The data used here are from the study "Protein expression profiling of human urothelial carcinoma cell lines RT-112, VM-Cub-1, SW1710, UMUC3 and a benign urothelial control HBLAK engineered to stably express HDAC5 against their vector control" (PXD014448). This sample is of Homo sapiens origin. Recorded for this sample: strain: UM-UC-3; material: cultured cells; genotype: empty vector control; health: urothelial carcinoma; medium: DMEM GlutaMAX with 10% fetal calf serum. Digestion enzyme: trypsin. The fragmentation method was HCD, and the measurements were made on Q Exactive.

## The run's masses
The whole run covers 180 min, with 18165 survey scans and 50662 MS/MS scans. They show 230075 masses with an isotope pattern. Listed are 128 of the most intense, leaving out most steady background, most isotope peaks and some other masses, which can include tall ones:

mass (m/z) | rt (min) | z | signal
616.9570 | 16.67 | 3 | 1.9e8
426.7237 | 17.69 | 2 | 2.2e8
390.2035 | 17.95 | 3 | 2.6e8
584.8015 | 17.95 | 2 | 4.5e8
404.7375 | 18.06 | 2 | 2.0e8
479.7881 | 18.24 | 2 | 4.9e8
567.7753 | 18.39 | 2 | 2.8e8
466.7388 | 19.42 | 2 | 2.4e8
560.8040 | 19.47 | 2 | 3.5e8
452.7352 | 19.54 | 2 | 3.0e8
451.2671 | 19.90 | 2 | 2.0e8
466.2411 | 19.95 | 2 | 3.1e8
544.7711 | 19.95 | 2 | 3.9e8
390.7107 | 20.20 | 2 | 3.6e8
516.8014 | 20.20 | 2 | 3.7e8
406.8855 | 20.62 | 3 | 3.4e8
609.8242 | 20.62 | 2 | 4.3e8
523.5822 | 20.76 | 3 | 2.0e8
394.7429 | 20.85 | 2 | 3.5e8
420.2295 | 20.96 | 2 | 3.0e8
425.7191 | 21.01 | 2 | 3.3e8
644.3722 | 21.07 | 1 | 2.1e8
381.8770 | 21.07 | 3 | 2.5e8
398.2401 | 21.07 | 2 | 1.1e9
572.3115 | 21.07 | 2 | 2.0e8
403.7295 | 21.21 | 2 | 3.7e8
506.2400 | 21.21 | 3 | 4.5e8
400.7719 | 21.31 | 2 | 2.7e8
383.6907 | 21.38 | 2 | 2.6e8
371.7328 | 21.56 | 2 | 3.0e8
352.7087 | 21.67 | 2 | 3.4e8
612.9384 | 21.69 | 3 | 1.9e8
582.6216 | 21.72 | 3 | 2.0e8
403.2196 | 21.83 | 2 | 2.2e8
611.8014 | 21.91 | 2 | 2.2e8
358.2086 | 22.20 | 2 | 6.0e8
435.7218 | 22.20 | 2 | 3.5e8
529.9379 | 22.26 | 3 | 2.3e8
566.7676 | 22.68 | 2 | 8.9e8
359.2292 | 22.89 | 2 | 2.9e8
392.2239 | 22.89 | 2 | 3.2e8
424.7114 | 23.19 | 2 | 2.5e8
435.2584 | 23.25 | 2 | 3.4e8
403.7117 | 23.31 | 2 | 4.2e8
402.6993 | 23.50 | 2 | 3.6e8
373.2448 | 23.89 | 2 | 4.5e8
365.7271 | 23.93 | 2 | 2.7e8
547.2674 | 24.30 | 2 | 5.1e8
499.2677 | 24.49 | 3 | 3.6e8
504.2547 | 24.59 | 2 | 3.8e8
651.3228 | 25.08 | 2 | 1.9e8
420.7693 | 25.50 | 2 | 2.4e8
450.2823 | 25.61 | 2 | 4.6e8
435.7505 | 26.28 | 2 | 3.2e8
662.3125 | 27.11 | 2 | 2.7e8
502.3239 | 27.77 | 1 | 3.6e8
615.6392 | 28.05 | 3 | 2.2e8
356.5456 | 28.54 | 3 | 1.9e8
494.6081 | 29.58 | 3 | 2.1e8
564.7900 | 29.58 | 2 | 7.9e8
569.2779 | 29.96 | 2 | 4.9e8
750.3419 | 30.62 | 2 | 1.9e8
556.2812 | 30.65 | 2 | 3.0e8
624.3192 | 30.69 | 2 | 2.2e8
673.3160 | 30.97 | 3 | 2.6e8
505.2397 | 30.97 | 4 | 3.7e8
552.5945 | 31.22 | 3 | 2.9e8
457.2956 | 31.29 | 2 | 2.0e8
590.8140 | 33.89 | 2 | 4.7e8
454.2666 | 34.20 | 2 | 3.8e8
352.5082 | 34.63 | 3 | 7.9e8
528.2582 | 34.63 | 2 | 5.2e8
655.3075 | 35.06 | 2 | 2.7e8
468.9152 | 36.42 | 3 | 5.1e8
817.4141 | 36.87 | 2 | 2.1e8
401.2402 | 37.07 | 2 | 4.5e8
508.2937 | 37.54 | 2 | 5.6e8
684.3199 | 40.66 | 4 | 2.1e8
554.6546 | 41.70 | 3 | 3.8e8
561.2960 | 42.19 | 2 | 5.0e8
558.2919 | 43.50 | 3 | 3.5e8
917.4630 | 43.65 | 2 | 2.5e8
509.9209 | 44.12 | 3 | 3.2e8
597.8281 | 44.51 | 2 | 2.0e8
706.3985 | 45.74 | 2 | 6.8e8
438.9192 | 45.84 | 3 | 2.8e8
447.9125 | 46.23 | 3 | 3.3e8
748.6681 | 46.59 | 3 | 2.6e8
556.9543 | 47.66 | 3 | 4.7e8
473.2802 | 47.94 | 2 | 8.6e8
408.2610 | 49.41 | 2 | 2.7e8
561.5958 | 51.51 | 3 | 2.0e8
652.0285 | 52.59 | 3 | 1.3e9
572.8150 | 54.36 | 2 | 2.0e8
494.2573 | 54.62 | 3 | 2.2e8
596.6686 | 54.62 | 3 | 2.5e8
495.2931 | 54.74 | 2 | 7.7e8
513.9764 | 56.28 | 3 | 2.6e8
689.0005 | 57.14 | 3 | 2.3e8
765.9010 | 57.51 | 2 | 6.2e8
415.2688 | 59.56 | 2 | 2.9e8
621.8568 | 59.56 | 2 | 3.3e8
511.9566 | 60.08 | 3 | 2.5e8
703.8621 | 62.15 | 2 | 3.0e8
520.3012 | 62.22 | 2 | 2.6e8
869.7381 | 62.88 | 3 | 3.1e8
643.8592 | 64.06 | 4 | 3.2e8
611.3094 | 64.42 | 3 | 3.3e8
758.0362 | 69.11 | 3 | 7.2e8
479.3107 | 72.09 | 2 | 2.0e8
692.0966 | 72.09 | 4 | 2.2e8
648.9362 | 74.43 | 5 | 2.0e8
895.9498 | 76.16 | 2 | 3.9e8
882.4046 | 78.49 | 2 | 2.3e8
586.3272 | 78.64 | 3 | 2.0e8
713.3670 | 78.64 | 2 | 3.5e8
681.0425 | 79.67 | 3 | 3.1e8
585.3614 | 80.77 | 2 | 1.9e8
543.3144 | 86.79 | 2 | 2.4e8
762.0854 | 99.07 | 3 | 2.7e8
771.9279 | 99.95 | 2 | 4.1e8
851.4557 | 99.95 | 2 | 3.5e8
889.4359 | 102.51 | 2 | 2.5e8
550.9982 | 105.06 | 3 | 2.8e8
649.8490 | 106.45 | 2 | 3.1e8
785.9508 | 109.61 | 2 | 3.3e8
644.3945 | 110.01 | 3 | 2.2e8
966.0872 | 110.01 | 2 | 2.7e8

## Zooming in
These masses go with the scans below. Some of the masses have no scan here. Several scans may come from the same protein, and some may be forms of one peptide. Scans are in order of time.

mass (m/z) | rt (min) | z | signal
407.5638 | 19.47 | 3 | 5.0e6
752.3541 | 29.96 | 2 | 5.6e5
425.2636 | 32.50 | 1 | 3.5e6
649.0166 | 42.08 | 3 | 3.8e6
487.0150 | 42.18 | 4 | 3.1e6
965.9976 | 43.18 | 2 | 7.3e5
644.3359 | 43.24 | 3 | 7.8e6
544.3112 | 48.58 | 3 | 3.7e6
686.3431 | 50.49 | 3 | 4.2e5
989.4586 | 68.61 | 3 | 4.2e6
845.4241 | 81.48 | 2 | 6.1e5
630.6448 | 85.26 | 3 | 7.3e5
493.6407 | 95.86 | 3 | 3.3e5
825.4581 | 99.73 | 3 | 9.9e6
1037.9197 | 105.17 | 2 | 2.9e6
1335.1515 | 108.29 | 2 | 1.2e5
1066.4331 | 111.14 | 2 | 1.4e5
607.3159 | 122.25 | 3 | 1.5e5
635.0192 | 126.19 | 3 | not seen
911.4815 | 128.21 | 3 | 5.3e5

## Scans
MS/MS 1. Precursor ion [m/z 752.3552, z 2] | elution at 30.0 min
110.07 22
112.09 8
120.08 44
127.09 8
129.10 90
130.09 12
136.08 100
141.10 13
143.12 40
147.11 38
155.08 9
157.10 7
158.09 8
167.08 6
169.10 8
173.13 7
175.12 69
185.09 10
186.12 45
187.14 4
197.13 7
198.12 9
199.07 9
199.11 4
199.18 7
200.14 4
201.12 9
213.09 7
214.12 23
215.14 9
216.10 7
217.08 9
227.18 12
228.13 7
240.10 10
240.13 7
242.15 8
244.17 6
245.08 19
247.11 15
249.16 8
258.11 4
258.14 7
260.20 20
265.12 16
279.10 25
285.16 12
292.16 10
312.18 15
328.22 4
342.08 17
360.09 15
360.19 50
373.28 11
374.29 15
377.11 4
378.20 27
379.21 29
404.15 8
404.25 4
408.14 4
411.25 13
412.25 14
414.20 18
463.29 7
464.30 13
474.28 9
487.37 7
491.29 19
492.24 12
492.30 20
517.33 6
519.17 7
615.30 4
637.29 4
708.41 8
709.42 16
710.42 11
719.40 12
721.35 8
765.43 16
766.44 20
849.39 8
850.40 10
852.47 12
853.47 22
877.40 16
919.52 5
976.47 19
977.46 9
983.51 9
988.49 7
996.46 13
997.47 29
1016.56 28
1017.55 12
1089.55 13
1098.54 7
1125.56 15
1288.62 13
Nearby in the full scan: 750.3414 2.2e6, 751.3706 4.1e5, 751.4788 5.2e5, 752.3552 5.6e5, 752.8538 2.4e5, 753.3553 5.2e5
Ranking:
1) C(pyrocam)SEQPSISDIKEK: 0.40
Labelled peaks:
* 147.11 = y1 +K
* 404.25 = y3 +KE
* 517.33 = y4 +I
* 719.40 = y6 +SD
* 1016.56 = y9 +PSI
* 360.09 = b3 +C(pyrocam)SE
* 129.10 = y1-H2O
* 130.09 = y1-NH3
* 258.14 = y2-H2O
* 342.08 = b3-H2O

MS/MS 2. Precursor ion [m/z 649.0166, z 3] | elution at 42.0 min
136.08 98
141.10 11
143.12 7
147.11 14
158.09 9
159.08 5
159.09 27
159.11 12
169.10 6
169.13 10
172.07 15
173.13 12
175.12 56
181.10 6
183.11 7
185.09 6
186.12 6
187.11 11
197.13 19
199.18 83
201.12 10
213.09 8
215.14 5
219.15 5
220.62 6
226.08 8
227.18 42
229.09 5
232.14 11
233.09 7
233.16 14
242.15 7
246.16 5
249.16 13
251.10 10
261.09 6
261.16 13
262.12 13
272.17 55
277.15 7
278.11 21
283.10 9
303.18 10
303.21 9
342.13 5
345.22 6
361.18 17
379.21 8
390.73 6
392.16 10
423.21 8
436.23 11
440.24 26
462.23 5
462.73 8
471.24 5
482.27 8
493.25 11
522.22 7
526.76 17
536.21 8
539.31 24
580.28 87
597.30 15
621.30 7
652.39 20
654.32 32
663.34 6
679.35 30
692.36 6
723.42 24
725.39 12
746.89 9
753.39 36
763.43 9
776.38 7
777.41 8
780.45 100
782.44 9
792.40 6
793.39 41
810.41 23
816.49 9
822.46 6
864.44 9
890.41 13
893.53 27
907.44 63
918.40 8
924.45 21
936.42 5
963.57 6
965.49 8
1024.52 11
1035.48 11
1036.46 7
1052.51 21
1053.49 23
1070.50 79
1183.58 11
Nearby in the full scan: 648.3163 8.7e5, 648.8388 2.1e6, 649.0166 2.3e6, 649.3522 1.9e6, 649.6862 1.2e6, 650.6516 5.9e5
Ranking:
1) RPLDDGVGNQLGALVHQR: 0.99
Labelled peaks:
* 175.12 = y1 +R
* 303.18 = y2 +Q
* 440.24 = y3 +H
* 220.62 = y3++
* 539.31 = y4 +V
* 652.39 = y5 +L
* 723.42 = y6 +A
* 780.45 = y7 +G
* 390.73 = y7++
* 893.53 = y8 +L
* 482.27 = b4
* 597.30 = b5 +D
* 654.32 = b6 +G
* 753.39 = b7 +V
* 810.41 = b8 +G
* 924.45 = b9 +N
* 462.73 = b9++
* 1052.51 = b10 +Q
* 526.76 = b10++
* 158.09 = y1-NH3
* 423.21 = y3-NH3
* 763.43 = y7-NH3
* 792.40 = b8-H2O
* 793.39 = b8-NH3
* 907.44 = b9-NH3
* 1035.48 = b10-NH3
* 725.39 = a7
* 1024.52 = a10
* 172.07 = GN internal
* 242.15 = QL internal
Probably mixed in: LLYNNVSNFGR/2 at m/z 648.84, with b2 227.18, y2 232.14, y3 379.21, y4 493.25, y5 580.28, y6 679.35, y9 1070.50, y10 1183.58

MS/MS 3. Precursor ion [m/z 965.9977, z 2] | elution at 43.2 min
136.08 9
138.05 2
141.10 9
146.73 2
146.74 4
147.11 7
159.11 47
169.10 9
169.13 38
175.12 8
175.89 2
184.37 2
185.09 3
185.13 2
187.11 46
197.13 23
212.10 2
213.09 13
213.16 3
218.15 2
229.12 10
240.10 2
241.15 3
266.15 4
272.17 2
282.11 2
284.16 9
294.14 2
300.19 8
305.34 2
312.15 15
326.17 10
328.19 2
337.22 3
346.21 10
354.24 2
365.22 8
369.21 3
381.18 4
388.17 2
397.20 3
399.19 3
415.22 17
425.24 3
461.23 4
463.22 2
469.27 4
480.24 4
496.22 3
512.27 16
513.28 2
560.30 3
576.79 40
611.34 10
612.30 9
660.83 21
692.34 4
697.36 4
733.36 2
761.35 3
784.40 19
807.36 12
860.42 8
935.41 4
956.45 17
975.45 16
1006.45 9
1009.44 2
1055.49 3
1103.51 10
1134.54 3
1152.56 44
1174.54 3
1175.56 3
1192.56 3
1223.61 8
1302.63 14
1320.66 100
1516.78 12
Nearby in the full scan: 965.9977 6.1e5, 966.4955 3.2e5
Ranking:
1) SVIDPVPAPVGDSHVDGAAK: 0.99
Labelled peaks:
* 147.11 = y1 +K
* 218.15 = y2 +A
* 346.21 = y4 +GA
* 461.23 = y5 +D
* 560.30 = y6 +V
* 697.36 = y7 +H
* 784.40 = y8 +S
* 956.45 = y10 +GD
* 1152.56 = y12 +PV
* 576.79 = y12++
* 1223.61 = y13 +A
* 612.30 = y13++
* 1320.66 = y14 +P
* 660.83 = y14++
* 1516.78 = y16 +PV
* 187.11 = b2 +SV
* 300.19 = b3 +I
* 415.22 = b4 +D
* 512.27 = b5 +P
* 611.34 = b6 +V
* 1134.54 = y12-H2O
* 1302.63 = y14-H2O
* 169.10 = b2-H2O
* 397.20 = b4-H2O
* 159.11 = a2
* 169.13 = PV-CO internal
* 185.09 = DP-CO internal
* 197.13 = PV internal
* 213.09 = DP internal
* 213.16 = VI internal
* 229.12 = ID internal
* 266.15 = PAP internal
* 312.15 = DPV internal
* 326.17 = IDP internal
* 328.19 = VID internal
* 365.22 = PVPA internal
* 425.24 = VIDP internal

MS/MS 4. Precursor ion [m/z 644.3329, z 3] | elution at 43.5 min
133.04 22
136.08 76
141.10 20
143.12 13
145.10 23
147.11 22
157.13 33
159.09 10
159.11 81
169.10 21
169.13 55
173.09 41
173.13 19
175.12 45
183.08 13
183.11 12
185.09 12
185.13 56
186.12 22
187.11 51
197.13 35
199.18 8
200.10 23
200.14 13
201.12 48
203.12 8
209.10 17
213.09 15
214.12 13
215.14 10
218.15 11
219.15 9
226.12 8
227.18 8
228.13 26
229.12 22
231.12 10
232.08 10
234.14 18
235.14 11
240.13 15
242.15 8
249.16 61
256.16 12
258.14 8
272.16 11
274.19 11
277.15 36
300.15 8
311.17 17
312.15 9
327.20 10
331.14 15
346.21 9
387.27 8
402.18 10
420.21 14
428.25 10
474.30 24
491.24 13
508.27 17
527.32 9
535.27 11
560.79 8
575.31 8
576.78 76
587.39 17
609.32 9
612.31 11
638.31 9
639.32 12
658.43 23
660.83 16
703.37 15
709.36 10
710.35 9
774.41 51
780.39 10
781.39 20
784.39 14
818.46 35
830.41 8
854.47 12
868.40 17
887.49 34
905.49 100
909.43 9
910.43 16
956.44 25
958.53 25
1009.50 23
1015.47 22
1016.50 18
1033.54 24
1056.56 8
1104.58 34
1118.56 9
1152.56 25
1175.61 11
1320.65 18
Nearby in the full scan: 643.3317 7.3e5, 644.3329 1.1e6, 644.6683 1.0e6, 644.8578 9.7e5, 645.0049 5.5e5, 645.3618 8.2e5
Same neutral mass as scan 3, at another charge and at about the same time. Shared peaks include scan 3's y4, y8, y10, y12, y12++, y13++, y14 and y14++.
Ranking:
1) SVIDPVPAPVGDSHVDGAAK: 0.99
Labelled peaks:
* 147.11 = y1 +K
* 218.15 = y2 +A
* 145.10 = y3++ +A
* 346.21 = y4 +G
* 784.39 = y8
* 956.44 = y10 +GD
* 1152.56 = y12 +PV
* 576.78 = y12++
* 612.31 = y13++ +A
* 1320.65 = y14 +P
* 660.83 = y14++
* 187.11 = b2 +SV
* 200.14 = y2-H2O
* 201.12 = y2-NH3
* 272.16 = y3-NH3
* 169.10 = b2-H2O
* 159.11 = a2
* 200.10 = GAA internal
* 312.15 = DPV internal

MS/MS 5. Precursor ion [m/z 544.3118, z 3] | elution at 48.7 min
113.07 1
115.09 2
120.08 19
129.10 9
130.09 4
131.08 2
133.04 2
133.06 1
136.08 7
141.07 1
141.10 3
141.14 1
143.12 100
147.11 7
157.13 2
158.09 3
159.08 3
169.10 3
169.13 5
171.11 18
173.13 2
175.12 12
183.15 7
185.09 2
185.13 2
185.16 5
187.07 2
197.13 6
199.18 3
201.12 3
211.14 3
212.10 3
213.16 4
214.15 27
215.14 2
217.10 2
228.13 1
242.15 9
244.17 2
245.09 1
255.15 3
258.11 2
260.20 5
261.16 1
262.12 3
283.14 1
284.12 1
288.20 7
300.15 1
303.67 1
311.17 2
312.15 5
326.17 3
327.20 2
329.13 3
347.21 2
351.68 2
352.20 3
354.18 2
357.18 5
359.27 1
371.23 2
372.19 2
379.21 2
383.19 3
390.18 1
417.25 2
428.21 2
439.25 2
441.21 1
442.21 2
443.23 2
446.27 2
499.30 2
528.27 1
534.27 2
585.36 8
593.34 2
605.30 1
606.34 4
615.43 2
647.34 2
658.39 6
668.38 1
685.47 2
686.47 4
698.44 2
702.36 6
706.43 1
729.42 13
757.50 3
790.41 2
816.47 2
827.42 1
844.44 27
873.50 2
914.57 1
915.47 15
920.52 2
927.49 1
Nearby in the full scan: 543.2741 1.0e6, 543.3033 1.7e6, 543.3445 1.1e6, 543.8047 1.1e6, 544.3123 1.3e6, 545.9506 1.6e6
Ranking:
1) LQHINPLLPAC(cam)LNK: 0.90
Labelled peaks:
* 147.11 = y1 +K
* 261.16 = y2 +N
* 131.08 = y2++
* 534.27 = y4 +C(cam)L
* 605.30 = y5 +A
* 702.36 = y6 +P
* 351.68 = y6++
* 242.15 = b2 +LQ
* 379.21 = b3 +H
* 606.34 = b5 +IN
* 303.67 = b5++
* 352.20 = b6++ +P
* 816.47 = b7 +L
* 129.10 = y1-H2O
* 130.09 = y1-NH3
* 214.15 = a2
* 133.04 = imm. C(cam)

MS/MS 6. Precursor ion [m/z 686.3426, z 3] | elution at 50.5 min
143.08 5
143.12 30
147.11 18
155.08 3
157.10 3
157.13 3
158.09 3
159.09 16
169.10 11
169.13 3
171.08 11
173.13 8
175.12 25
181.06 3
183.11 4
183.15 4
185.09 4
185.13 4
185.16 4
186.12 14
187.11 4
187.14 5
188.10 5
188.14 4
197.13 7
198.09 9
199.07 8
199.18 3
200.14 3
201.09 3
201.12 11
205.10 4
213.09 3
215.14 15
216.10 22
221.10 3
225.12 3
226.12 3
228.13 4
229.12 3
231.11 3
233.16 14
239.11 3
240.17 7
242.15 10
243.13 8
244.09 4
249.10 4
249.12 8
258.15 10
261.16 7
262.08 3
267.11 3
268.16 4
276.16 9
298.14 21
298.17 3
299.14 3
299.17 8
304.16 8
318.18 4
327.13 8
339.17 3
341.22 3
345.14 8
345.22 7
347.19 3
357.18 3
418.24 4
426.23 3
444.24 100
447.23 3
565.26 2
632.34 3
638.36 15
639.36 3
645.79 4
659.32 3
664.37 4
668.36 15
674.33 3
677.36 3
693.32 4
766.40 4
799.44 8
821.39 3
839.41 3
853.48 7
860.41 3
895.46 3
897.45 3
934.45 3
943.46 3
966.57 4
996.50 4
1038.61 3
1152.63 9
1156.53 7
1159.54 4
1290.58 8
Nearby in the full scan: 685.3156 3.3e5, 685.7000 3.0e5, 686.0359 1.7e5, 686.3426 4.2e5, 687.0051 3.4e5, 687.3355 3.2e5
Ranking:
1) (cam)-LQQVLQMESHIQSTSDR: 0.30
Labelled peaks:
* 175.12 = y1 +R
* 565.26 = y5
* 693.32 = y6 +Q
* 943.46 = y8 +HI
* 1159.54 = y10 +ES
* 1290.58 = y11 +M
* 645.79 = y11++
* 299.17 = b2 +(cam)-LQ
* 158.09 = y1-NH3
* 143.12 = a1

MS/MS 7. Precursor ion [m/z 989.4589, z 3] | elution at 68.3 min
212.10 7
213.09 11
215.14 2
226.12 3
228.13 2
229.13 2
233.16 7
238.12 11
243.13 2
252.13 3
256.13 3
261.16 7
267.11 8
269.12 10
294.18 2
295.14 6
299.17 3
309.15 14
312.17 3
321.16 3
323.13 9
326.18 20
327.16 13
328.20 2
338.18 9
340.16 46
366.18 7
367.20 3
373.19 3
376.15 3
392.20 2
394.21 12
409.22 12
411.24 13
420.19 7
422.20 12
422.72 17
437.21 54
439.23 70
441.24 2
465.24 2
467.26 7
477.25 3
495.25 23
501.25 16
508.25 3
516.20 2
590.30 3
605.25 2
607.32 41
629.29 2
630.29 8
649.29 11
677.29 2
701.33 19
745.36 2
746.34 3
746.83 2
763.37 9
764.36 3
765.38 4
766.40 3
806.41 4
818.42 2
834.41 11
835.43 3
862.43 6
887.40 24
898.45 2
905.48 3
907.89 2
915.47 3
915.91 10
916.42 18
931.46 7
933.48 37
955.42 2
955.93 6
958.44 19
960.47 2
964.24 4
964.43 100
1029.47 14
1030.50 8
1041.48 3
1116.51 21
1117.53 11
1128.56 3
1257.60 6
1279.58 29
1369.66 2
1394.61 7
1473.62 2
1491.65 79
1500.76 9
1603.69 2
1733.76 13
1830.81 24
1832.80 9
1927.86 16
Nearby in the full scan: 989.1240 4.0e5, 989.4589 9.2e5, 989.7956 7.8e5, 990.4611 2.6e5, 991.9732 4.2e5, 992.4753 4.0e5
Ranking:
1) KQSHAAS(-h2o)AAPQASSPPDYTMAWAEYYR: 0.15
2) KQS(-h2o)HAASAAPQASSPPDYTMAWAEYYR: 0.10
Labelled peaks under the best match:
* 338.18 = y2 +YR
* 501.25 = y3 +Y
* 630.29 = y4 +E
* 701.33 = y5 +A
* 887.40 = y6 +W
* 958.44 = y7 +A
* 677.29 = y10++ +YTM
* 312.17 = b6++
* 763.37 = b8 +S(-h2o)A
* 834.41 = b9 +A
* 931.46 = b10 +P
* 321.16 = y2-NH3
* 326.18 = b3-H2O
* 327.16 = b3-NH3
* 745.36 = b8-H2O
* 373.19 = b8-H2O++

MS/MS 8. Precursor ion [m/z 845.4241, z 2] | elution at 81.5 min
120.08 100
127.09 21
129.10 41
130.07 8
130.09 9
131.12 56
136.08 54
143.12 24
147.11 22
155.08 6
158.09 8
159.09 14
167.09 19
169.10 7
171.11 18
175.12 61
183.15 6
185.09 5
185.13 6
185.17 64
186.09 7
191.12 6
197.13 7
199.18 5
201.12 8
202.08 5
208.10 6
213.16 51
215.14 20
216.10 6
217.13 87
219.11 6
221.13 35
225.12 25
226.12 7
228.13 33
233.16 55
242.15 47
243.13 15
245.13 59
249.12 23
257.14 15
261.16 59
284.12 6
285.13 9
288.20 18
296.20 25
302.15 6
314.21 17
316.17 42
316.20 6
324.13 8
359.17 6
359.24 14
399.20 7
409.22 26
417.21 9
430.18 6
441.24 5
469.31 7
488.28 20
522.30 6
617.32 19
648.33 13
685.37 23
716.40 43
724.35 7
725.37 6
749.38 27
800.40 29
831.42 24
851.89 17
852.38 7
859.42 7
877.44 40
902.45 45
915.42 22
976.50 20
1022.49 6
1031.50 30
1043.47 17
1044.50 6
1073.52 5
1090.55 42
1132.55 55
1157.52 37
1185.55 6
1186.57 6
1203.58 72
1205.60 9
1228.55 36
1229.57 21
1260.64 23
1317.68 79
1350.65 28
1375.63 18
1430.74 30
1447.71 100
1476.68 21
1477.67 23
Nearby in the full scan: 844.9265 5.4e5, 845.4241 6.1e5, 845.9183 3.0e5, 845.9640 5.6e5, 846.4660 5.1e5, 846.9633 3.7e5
Ranking:
1) LQPFATEADVEEALR at M+1: 0.80
2) LQ(deam)PFATEADVEEALR: 0.10
Labelled peaks under the best match:
* 175.12 = y1 +R
* 288.20 = y2 +L
* 359.24 = y3 +A
* 488.28 = y4 +E
* 617.32 = y5 +E
* 716.40 = y6 +V
* 831.42 = y7 +D
* 902.45 = y8 +A
* 1031.50 = y9 +E
* 1132.55 = y10 +T
* 1203.58 = y11 +A
* 1350.65 = y12 +F
* 1447.71 = y13 +P
* 724.35 = y13++
* 242.15 = b2 +LQ
* 158.09 = y1-NH3
* 1186.57 = y11-NH3
* 225.12 = b2-NH3
* 316.17 = PFA internal
* 417.21 = PFAT internal
* 120.08 = imm. F

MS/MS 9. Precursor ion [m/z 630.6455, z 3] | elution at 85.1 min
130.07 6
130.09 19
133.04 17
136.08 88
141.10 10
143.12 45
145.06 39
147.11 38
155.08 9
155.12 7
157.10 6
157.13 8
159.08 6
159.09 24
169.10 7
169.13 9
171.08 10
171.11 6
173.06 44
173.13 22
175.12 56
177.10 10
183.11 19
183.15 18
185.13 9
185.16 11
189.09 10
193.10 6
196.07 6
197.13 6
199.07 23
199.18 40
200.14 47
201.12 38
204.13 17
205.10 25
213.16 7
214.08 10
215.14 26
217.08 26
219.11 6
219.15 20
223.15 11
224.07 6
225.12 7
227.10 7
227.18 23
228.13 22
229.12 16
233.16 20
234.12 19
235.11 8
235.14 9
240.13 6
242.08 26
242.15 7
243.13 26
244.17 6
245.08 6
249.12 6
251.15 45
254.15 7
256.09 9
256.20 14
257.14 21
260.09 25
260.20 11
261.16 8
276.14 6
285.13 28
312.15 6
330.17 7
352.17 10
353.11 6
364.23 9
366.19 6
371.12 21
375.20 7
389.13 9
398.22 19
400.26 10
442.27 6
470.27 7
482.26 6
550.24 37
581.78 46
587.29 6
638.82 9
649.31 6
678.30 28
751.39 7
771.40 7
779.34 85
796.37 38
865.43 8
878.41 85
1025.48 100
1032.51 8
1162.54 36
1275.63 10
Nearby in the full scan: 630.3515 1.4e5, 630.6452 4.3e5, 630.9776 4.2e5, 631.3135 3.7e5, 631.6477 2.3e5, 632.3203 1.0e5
Ranking:
1) DGSELILHFVTQC(cam)NTR: 0.99
Labelled peaks:
* 175.12 = y1 +R
* 550.24 = y4 +C(cam)NT
* 678.30 = y5 +Q
* 779.34 = y6 +T
* 878.41 = y7 +V
* 1025.48 = y8 +F
* 1162.54 = y9 +H
* 581.78 = y9++
* 1275.63 = y10 +L
* 173.06 = b2 +DG
* 260.09 = b3 +S
* 389.13 = b4 +E
* 865.43 = b8
* 242.08 = b3-H2O
* 371.12 = b4-H2O
* 145.06 = a2
* 312.15 = SEL-H2O internal
* 330.17 = SEL internal
* 364.23 = ILH internal
* 398.22 = LHF internal
* 133.04 = imm. C(cam)

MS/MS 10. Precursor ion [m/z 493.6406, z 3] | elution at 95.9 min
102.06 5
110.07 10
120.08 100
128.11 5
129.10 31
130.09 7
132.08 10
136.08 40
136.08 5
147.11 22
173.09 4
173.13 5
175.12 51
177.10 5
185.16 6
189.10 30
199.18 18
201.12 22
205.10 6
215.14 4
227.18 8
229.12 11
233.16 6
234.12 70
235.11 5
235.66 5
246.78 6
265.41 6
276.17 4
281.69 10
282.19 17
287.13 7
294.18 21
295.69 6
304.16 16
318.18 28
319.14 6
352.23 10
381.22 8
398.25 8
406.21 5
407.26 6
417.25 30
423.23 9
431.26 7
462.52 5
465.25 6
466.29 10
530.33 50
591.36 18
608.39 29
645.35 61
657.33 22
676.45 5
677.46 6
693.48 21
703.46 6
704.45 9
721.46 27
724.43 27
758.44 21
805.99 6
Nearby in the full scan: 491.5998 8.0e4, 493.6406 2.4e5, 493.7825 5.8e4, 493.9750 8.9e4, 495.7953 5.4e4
Ranking:
1) QLRPLLLDLLER: 0.99
Labelled peaks:
* 175.12 = y1 +R
* 304.16 = y2 +E
* 417.25 = y3 +L
* 530.33 = y4 +L
* 645.35 = y5 +D
* 758.44 = y6 +L
* 398.25 = b3 +QLR
* 608.39 = b5 +PL
* 721.46 = b6 +L
* 287.13 = y2-NH3
* 381.22 = b3-NH3
* 591.36 = b5-NH3
* 295.69 = b5-H2O++
* 703.46 = b6-H2O
* 704.45 = b6-NH3
* 352.23 = b6-H2O++
* 466.29 = b8-H2O++
* 693.48 = a6
* 102.06 = imm. E

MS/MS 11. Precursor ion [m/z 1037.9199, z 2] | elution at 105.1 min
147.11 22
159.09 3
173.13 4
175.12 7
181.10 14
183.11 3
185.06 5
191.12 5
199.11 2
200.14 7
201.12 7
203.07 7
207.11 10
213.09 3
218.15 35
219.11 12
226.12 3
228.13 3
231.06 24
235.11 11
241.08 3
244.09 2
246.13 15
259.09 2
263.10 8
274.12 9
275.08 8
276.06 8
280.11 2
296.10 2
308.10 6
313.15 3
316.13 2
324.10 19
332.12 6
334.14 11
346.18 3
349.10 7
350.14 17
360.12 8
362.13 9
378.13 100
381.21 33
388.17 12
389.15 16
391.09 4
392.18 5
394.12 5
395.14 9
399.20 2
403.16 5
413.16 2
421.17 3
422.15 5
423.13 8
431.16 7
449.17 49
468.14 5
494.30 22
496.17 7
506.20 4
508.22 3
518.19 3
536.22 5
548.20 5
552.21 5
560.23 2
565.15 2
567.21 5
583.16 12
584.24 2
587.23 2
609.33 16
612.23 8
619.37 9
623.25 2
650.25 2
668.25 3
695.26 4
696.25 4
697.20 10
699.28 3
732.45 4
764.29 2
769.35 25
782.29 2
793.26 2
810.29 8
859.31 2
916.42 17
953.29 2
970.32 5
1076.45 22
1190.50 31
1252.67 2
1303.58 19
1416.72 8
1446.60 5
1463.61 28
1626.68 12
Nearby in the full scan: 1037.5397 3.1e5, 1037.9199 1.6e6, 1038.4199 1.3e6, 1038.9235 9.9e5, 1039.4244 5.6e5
Ranking:
1) DDFAYC(cam)LNC(cam)FC(cam)DLYAK: 0.99
Labelled peaks:
* 147.11 = y1 +K
* 218.15 = y2 +A
* 381.21 = y3 +Y
* 494.30 = y4 +L
* 609.33 = y5 +D
* 769.35 = y6 +C(cam)
* 916.42 = y7 +F
* 1076.45 = y8 +C(cam)
* 1190.50 = y9 +N
* 1303.58 = y10 +L
* 1463.61 = y11 +C(cam)
* 1626.68 = y12 +Y
* 231.06 = b2 +DD
* 378.13 = b3 +F
* 449.17 = b4 +A
* 612.23 = b5 +Y
* 200.14 = y2-H2O
* 201.12 = y2-NH3
* 360.12 = b3-H2O
* 431.16 = b4-H2O
* 203.07 = a2
* 350.14 = a3
* 421.17 = a4
* 584.24 = a5
* 191.12 = FA-CO internal
* 207.11 = AY-CO internal
* 219.11 = FA internal
* 228.13 = LN internal
* 235.11 = AY internal
* 246.13 = C(cam)L-CO internal
* 263.10 = DF internal
* 274.12 = C(cam)L internal
* 275.08 = NC(cam) internal
* 276.06 = C(cam)D internal
* 280.11 = C(cam)F-CO internal
* 296.10 = YC(cam)-CO internal
* 308.10 = C(cam)F internal
* 324.10 = YC(cam) internal
* 334.14 = DFA internal
* 388.17 = C(cam)LN internal
* 389.15 = C(cam)DL internal
* 392.18 = DLY internal
* 395.14 = AYC(cam) internal
* 422.15 = NC(cam)F internal
* 423.13 = FC(cam)D internal
* 468.14 = C(cam)FC(cam) internal
* 508.22 = AYC(cam)L internal
* 536.22 = FC(cam)DL internal
* 548.20 = C(cam)LNC(cam) internal
* 552.21 = C(cam)DLY internal
* 583.16 = C(cam)FC(cam)D internal

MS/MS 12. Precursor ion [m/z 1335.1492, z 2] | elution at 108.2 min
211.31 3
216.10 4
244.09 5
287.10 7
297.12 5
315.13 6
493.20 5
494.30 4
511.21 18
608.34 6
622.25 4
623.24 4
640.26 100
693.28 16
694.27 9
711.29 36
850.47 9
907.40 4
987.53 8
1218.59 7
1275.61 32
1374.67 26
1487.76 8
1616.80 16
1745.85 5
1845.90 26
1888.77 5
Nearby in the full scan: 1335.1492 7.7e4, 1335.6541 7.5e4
Ranking:
1) (pyro)-QLGDNEAITQEIVGC(cam)AHLENYALK: 0.99
Labelled peaks:
* 494.30 = y4
* 608.34 = y5 +N
* 850.47 = y7 +LE
* 987.53 = y8 +H
* 1218.59 = y10 +C(cam)A
* 1275.61 = y11 +G
* 1374.67 = y12 +V
* 1487.76 = y13 +I
* 1616.80 = y14 +E
* 1845.90 = y16 +TQ
* 511.21 = b5
* 640.26 = b6 +E
* 711.29 = b7 +A
* 493.20 = b5-H2O
* 622.25 = b6-H2O
* 623.24 = b6-NH3
* 693.28 = b7-H2O
* 694.27 = b7-NH3
* 907.40 = b9-H2O
* 216.10 = NE-CO internal
* 244.09 = NE internal
* 287.10 = GDN internal
* 297.12 = NEA-H2O internal
* 315.13 = NEA internal

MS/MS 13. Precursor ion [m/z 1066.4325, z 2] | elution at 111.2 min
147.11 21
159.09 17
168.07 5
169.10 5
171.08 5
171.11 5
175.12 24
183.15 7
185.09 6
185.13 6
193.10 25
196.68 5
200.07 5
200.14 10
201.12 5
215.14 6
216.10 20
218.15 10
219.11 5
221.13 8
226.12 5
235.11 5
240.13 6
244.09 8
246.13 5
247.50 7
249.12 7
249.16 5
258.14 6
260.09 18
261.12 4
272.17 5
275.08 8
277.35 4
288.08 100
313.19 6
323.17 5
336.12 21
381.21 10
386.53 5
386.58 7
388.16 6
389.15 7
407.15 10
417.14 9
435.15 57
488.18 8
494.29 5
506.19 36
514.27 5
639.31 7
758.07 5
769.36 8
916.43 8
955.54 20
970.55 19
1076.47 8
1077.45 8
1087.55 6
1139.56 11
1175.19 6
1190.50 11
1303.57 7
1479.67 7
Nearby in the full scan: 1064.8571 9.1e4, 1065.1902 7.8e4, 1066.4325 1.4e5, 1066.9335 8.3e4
Against scan 11, this peptide measures about 57.03 Da heavier. Shared peaks include that scan's y2, y3, y4, y6, y7, y8, y9 and y10. Moved by the same mass: scan 11's b2 to 288.08, b3 to 435.15, b4 to 506.19.
Ranking:
1) (cam)-DDFAYC(cam)LNC(cam)FC(cam)DLYAK: 0.75
Labelled peaks:
* 147.11 = y1 +K
* 218.15 = y2 +A
* 381.21 = y3 +Y
* 494.29 = y4 +L
* 769.36 = y6 +C(cam)D
* 916.43 = y7 +F
* 1076.47 = y8 +C(cam)
* 1190.50 = y9 +N
* 1303.57 = y10 +L
* 288.08 = b2 +(cam)-DD
* 435.15 = b3 +F
* 506.19 = b4 +A
* 200.14 = y2-H2O
* 201.12 = y2-NH3
* 417.14 = b3-H2O
* 488.18 = b4-H2O
* 260.09 = a2
* 407.15 = a3
* 219.11 = FA internal
* 235.11 = AY internal
* 275.08 = NC(cam) internal
* 388.16 = C(cam)LN internal
* 389.15 = C(cam)DL internal

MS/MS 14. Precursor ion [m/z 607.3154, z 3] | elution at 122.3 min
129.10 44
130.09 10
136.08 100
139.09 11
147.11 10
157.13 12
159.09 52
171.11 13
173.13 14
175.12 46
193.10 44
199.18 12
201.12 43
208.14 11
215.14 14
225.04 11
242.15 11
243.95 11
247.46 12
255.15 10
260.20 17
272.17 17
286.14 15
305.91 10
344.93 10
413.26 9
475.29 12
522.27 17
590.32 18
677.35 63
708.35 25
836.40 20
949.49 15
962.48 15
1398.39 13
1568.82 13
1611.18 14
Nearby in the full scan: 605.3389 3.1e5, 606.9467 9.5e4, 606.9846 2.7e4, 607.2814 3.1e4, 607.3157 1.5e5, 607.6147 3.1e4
Ranking: unidentified

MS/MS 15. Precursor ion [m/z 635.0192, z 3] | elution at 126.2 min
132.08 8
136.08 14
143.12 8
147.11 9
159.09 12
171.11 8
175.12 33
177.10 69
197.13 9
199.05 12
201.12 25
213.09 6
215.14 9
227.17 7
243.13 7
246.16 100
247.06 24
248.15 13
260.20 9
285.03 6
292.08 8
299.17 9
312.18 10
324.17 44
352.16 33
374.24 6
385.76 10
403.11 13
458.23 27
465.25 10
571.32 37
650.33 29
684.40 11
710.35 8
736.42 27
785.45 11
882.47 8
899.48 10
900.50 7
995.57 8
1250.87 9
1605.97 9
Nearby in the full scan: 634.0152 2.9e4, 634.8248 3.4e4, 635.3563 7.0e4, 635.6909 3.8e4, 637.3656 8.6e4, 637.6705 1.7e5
Ranking:
1) (cam)-FFLQGIQLNTILPDAR: 0.70
Labelled peaks:
* 175.12 = y1 +R
* 246.16 = y2 +A
* 458.23 = y4 +PD
* 571.32 = y5 +L
* 684.40 = y6 +I
* 785.45 = y7 +T
* 899.48 = y8 +N
* 352.16 = b2 +(cam)-FF
* 465.25 = b3 +L
* 650.33 = b5 +QG
* 882.47 = y8-NH3
* 177.10 = a1
* 324.17 = a2
* 143.12 = GI-CO internal
* 171.11 = GI internal
* 197.13 = TI-H2O internal
* 213.09 = PD internal
* 215.14 = TI internal
* 227.17 = IL internal
* 299.17 = LQG internal

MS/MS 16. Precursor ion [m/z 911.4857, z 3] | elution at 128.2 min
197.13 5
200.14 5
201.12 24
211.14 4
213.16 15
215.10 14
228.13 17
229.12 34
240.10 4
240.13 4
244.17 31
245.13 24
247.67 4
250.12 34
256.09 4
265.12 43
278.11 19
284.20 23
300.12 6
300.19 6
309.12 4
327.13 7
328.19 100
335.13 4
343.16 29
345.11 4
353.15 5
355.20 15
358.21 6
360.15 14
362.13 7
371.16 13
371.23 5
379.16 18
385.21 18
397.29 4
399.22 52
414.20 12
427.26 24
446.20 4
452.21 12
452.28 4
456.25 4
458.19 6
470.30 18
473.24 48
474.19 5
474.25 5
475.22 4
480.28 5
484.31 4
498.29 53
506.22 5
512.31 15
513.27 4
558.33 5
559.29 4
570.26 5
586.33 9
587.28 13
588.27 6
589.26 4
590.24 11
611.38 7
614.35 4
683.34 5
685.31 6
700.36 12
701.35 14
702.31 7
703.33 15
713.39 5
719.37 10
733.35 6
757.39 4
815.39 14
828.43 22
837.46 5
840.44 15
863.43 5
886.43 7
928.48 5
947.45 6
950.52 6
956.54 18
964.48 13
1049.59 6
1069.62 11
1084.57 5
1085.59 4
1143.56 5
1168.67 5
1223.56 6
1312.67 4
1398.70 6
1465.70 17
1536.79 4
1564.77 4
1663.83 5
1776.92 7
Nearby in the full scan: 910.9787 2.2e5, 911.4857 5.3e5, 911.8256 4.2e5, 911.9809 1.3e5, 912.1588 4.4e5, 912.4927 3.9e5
Ranking:
1) YGNFDILRDELEVVLKDVLQEPK: 0.90
Labelled peaks:
* 244.17 = y2 +PK
* 614.35 = y5 +LQE
* 828.43 = y7 +DV
* 956.54 = y8 +K
* 1069.62 = y9 +L
* 1168.67 = y10 +V
* 335.13 = b3 +YGN
* 1223.56 = b10
* 1465.70 = b12 +LE
* 733.35 = b12++
* 1564.77 = b13 +V
* 1663.83 = b14 +V
* 1776.92 = b15 +L
* 355.20 = y3-H2O

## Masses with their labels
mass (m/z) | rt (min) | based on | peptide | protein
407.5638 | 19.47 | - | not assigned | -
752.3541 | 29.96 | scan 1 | C(pyrocam)SEQPSISDIKEK (only a guess) | HLTF, if the peptide is right
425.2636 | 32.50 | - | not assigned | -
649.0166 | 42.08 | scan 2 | RPLDDGVGNQLGALVHQR | FUBP3
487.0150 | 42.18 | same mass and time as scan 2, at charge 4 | RPLDDGVGNQLGALVHQR | FUBP3
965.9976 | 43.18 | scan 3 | SVIDPVPAPVGDSHVDGAAK | PAK2
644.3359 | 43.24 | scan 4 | SVIDPVPAPVGDSHVDGAAK | PAK2
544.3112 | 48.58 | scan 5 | LQHINPLLPAC(cam)LNK | MCMBP
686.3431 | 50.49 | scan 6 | (cam)-LQQVLQMESHIQSTSDR (only a guess) | KPNB1, if the peptide is right
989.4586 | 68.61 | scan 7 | KQSHAAS(-h2o)AAPQASSPPDYTMAWAEYYR (only a guess) | FUBP3, if the peptide is right
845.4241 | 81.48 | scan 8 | LQPFATEADVEEALR at M+1 (uncertain) | MCM5
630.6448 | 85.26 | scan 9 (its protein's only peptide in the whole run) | DGSELILHFVTQC(cam)NTR | COQ9 (rests on one peptide)
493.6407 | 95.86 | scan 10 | QLRPLLLDLLER | MDN1
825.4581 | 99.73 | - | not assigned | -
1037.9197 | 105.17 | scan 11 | DDFAYC(cam)LNC(cam)FC(cam)DLYAK | FHL2
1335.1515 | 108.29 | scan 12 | (pyro)-QLGDNEAITQEIVGC(cam)AHLENYALK | VTA1
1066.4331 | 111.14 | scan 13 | (cam)-DDFAYC(cam)LNC(cam)FC(cam)DLYAK (uncertain) | FHL2, if the peptide is right
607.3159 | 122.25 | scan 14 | not assigned | -
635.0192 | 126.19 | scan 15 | (cam)-FFLQGIQLNTILPDAR (uncertain) | LAMP1, if the peptide is right
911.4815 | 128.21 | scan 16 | YGNFDILRDELEVVLKDVLQEPK | MME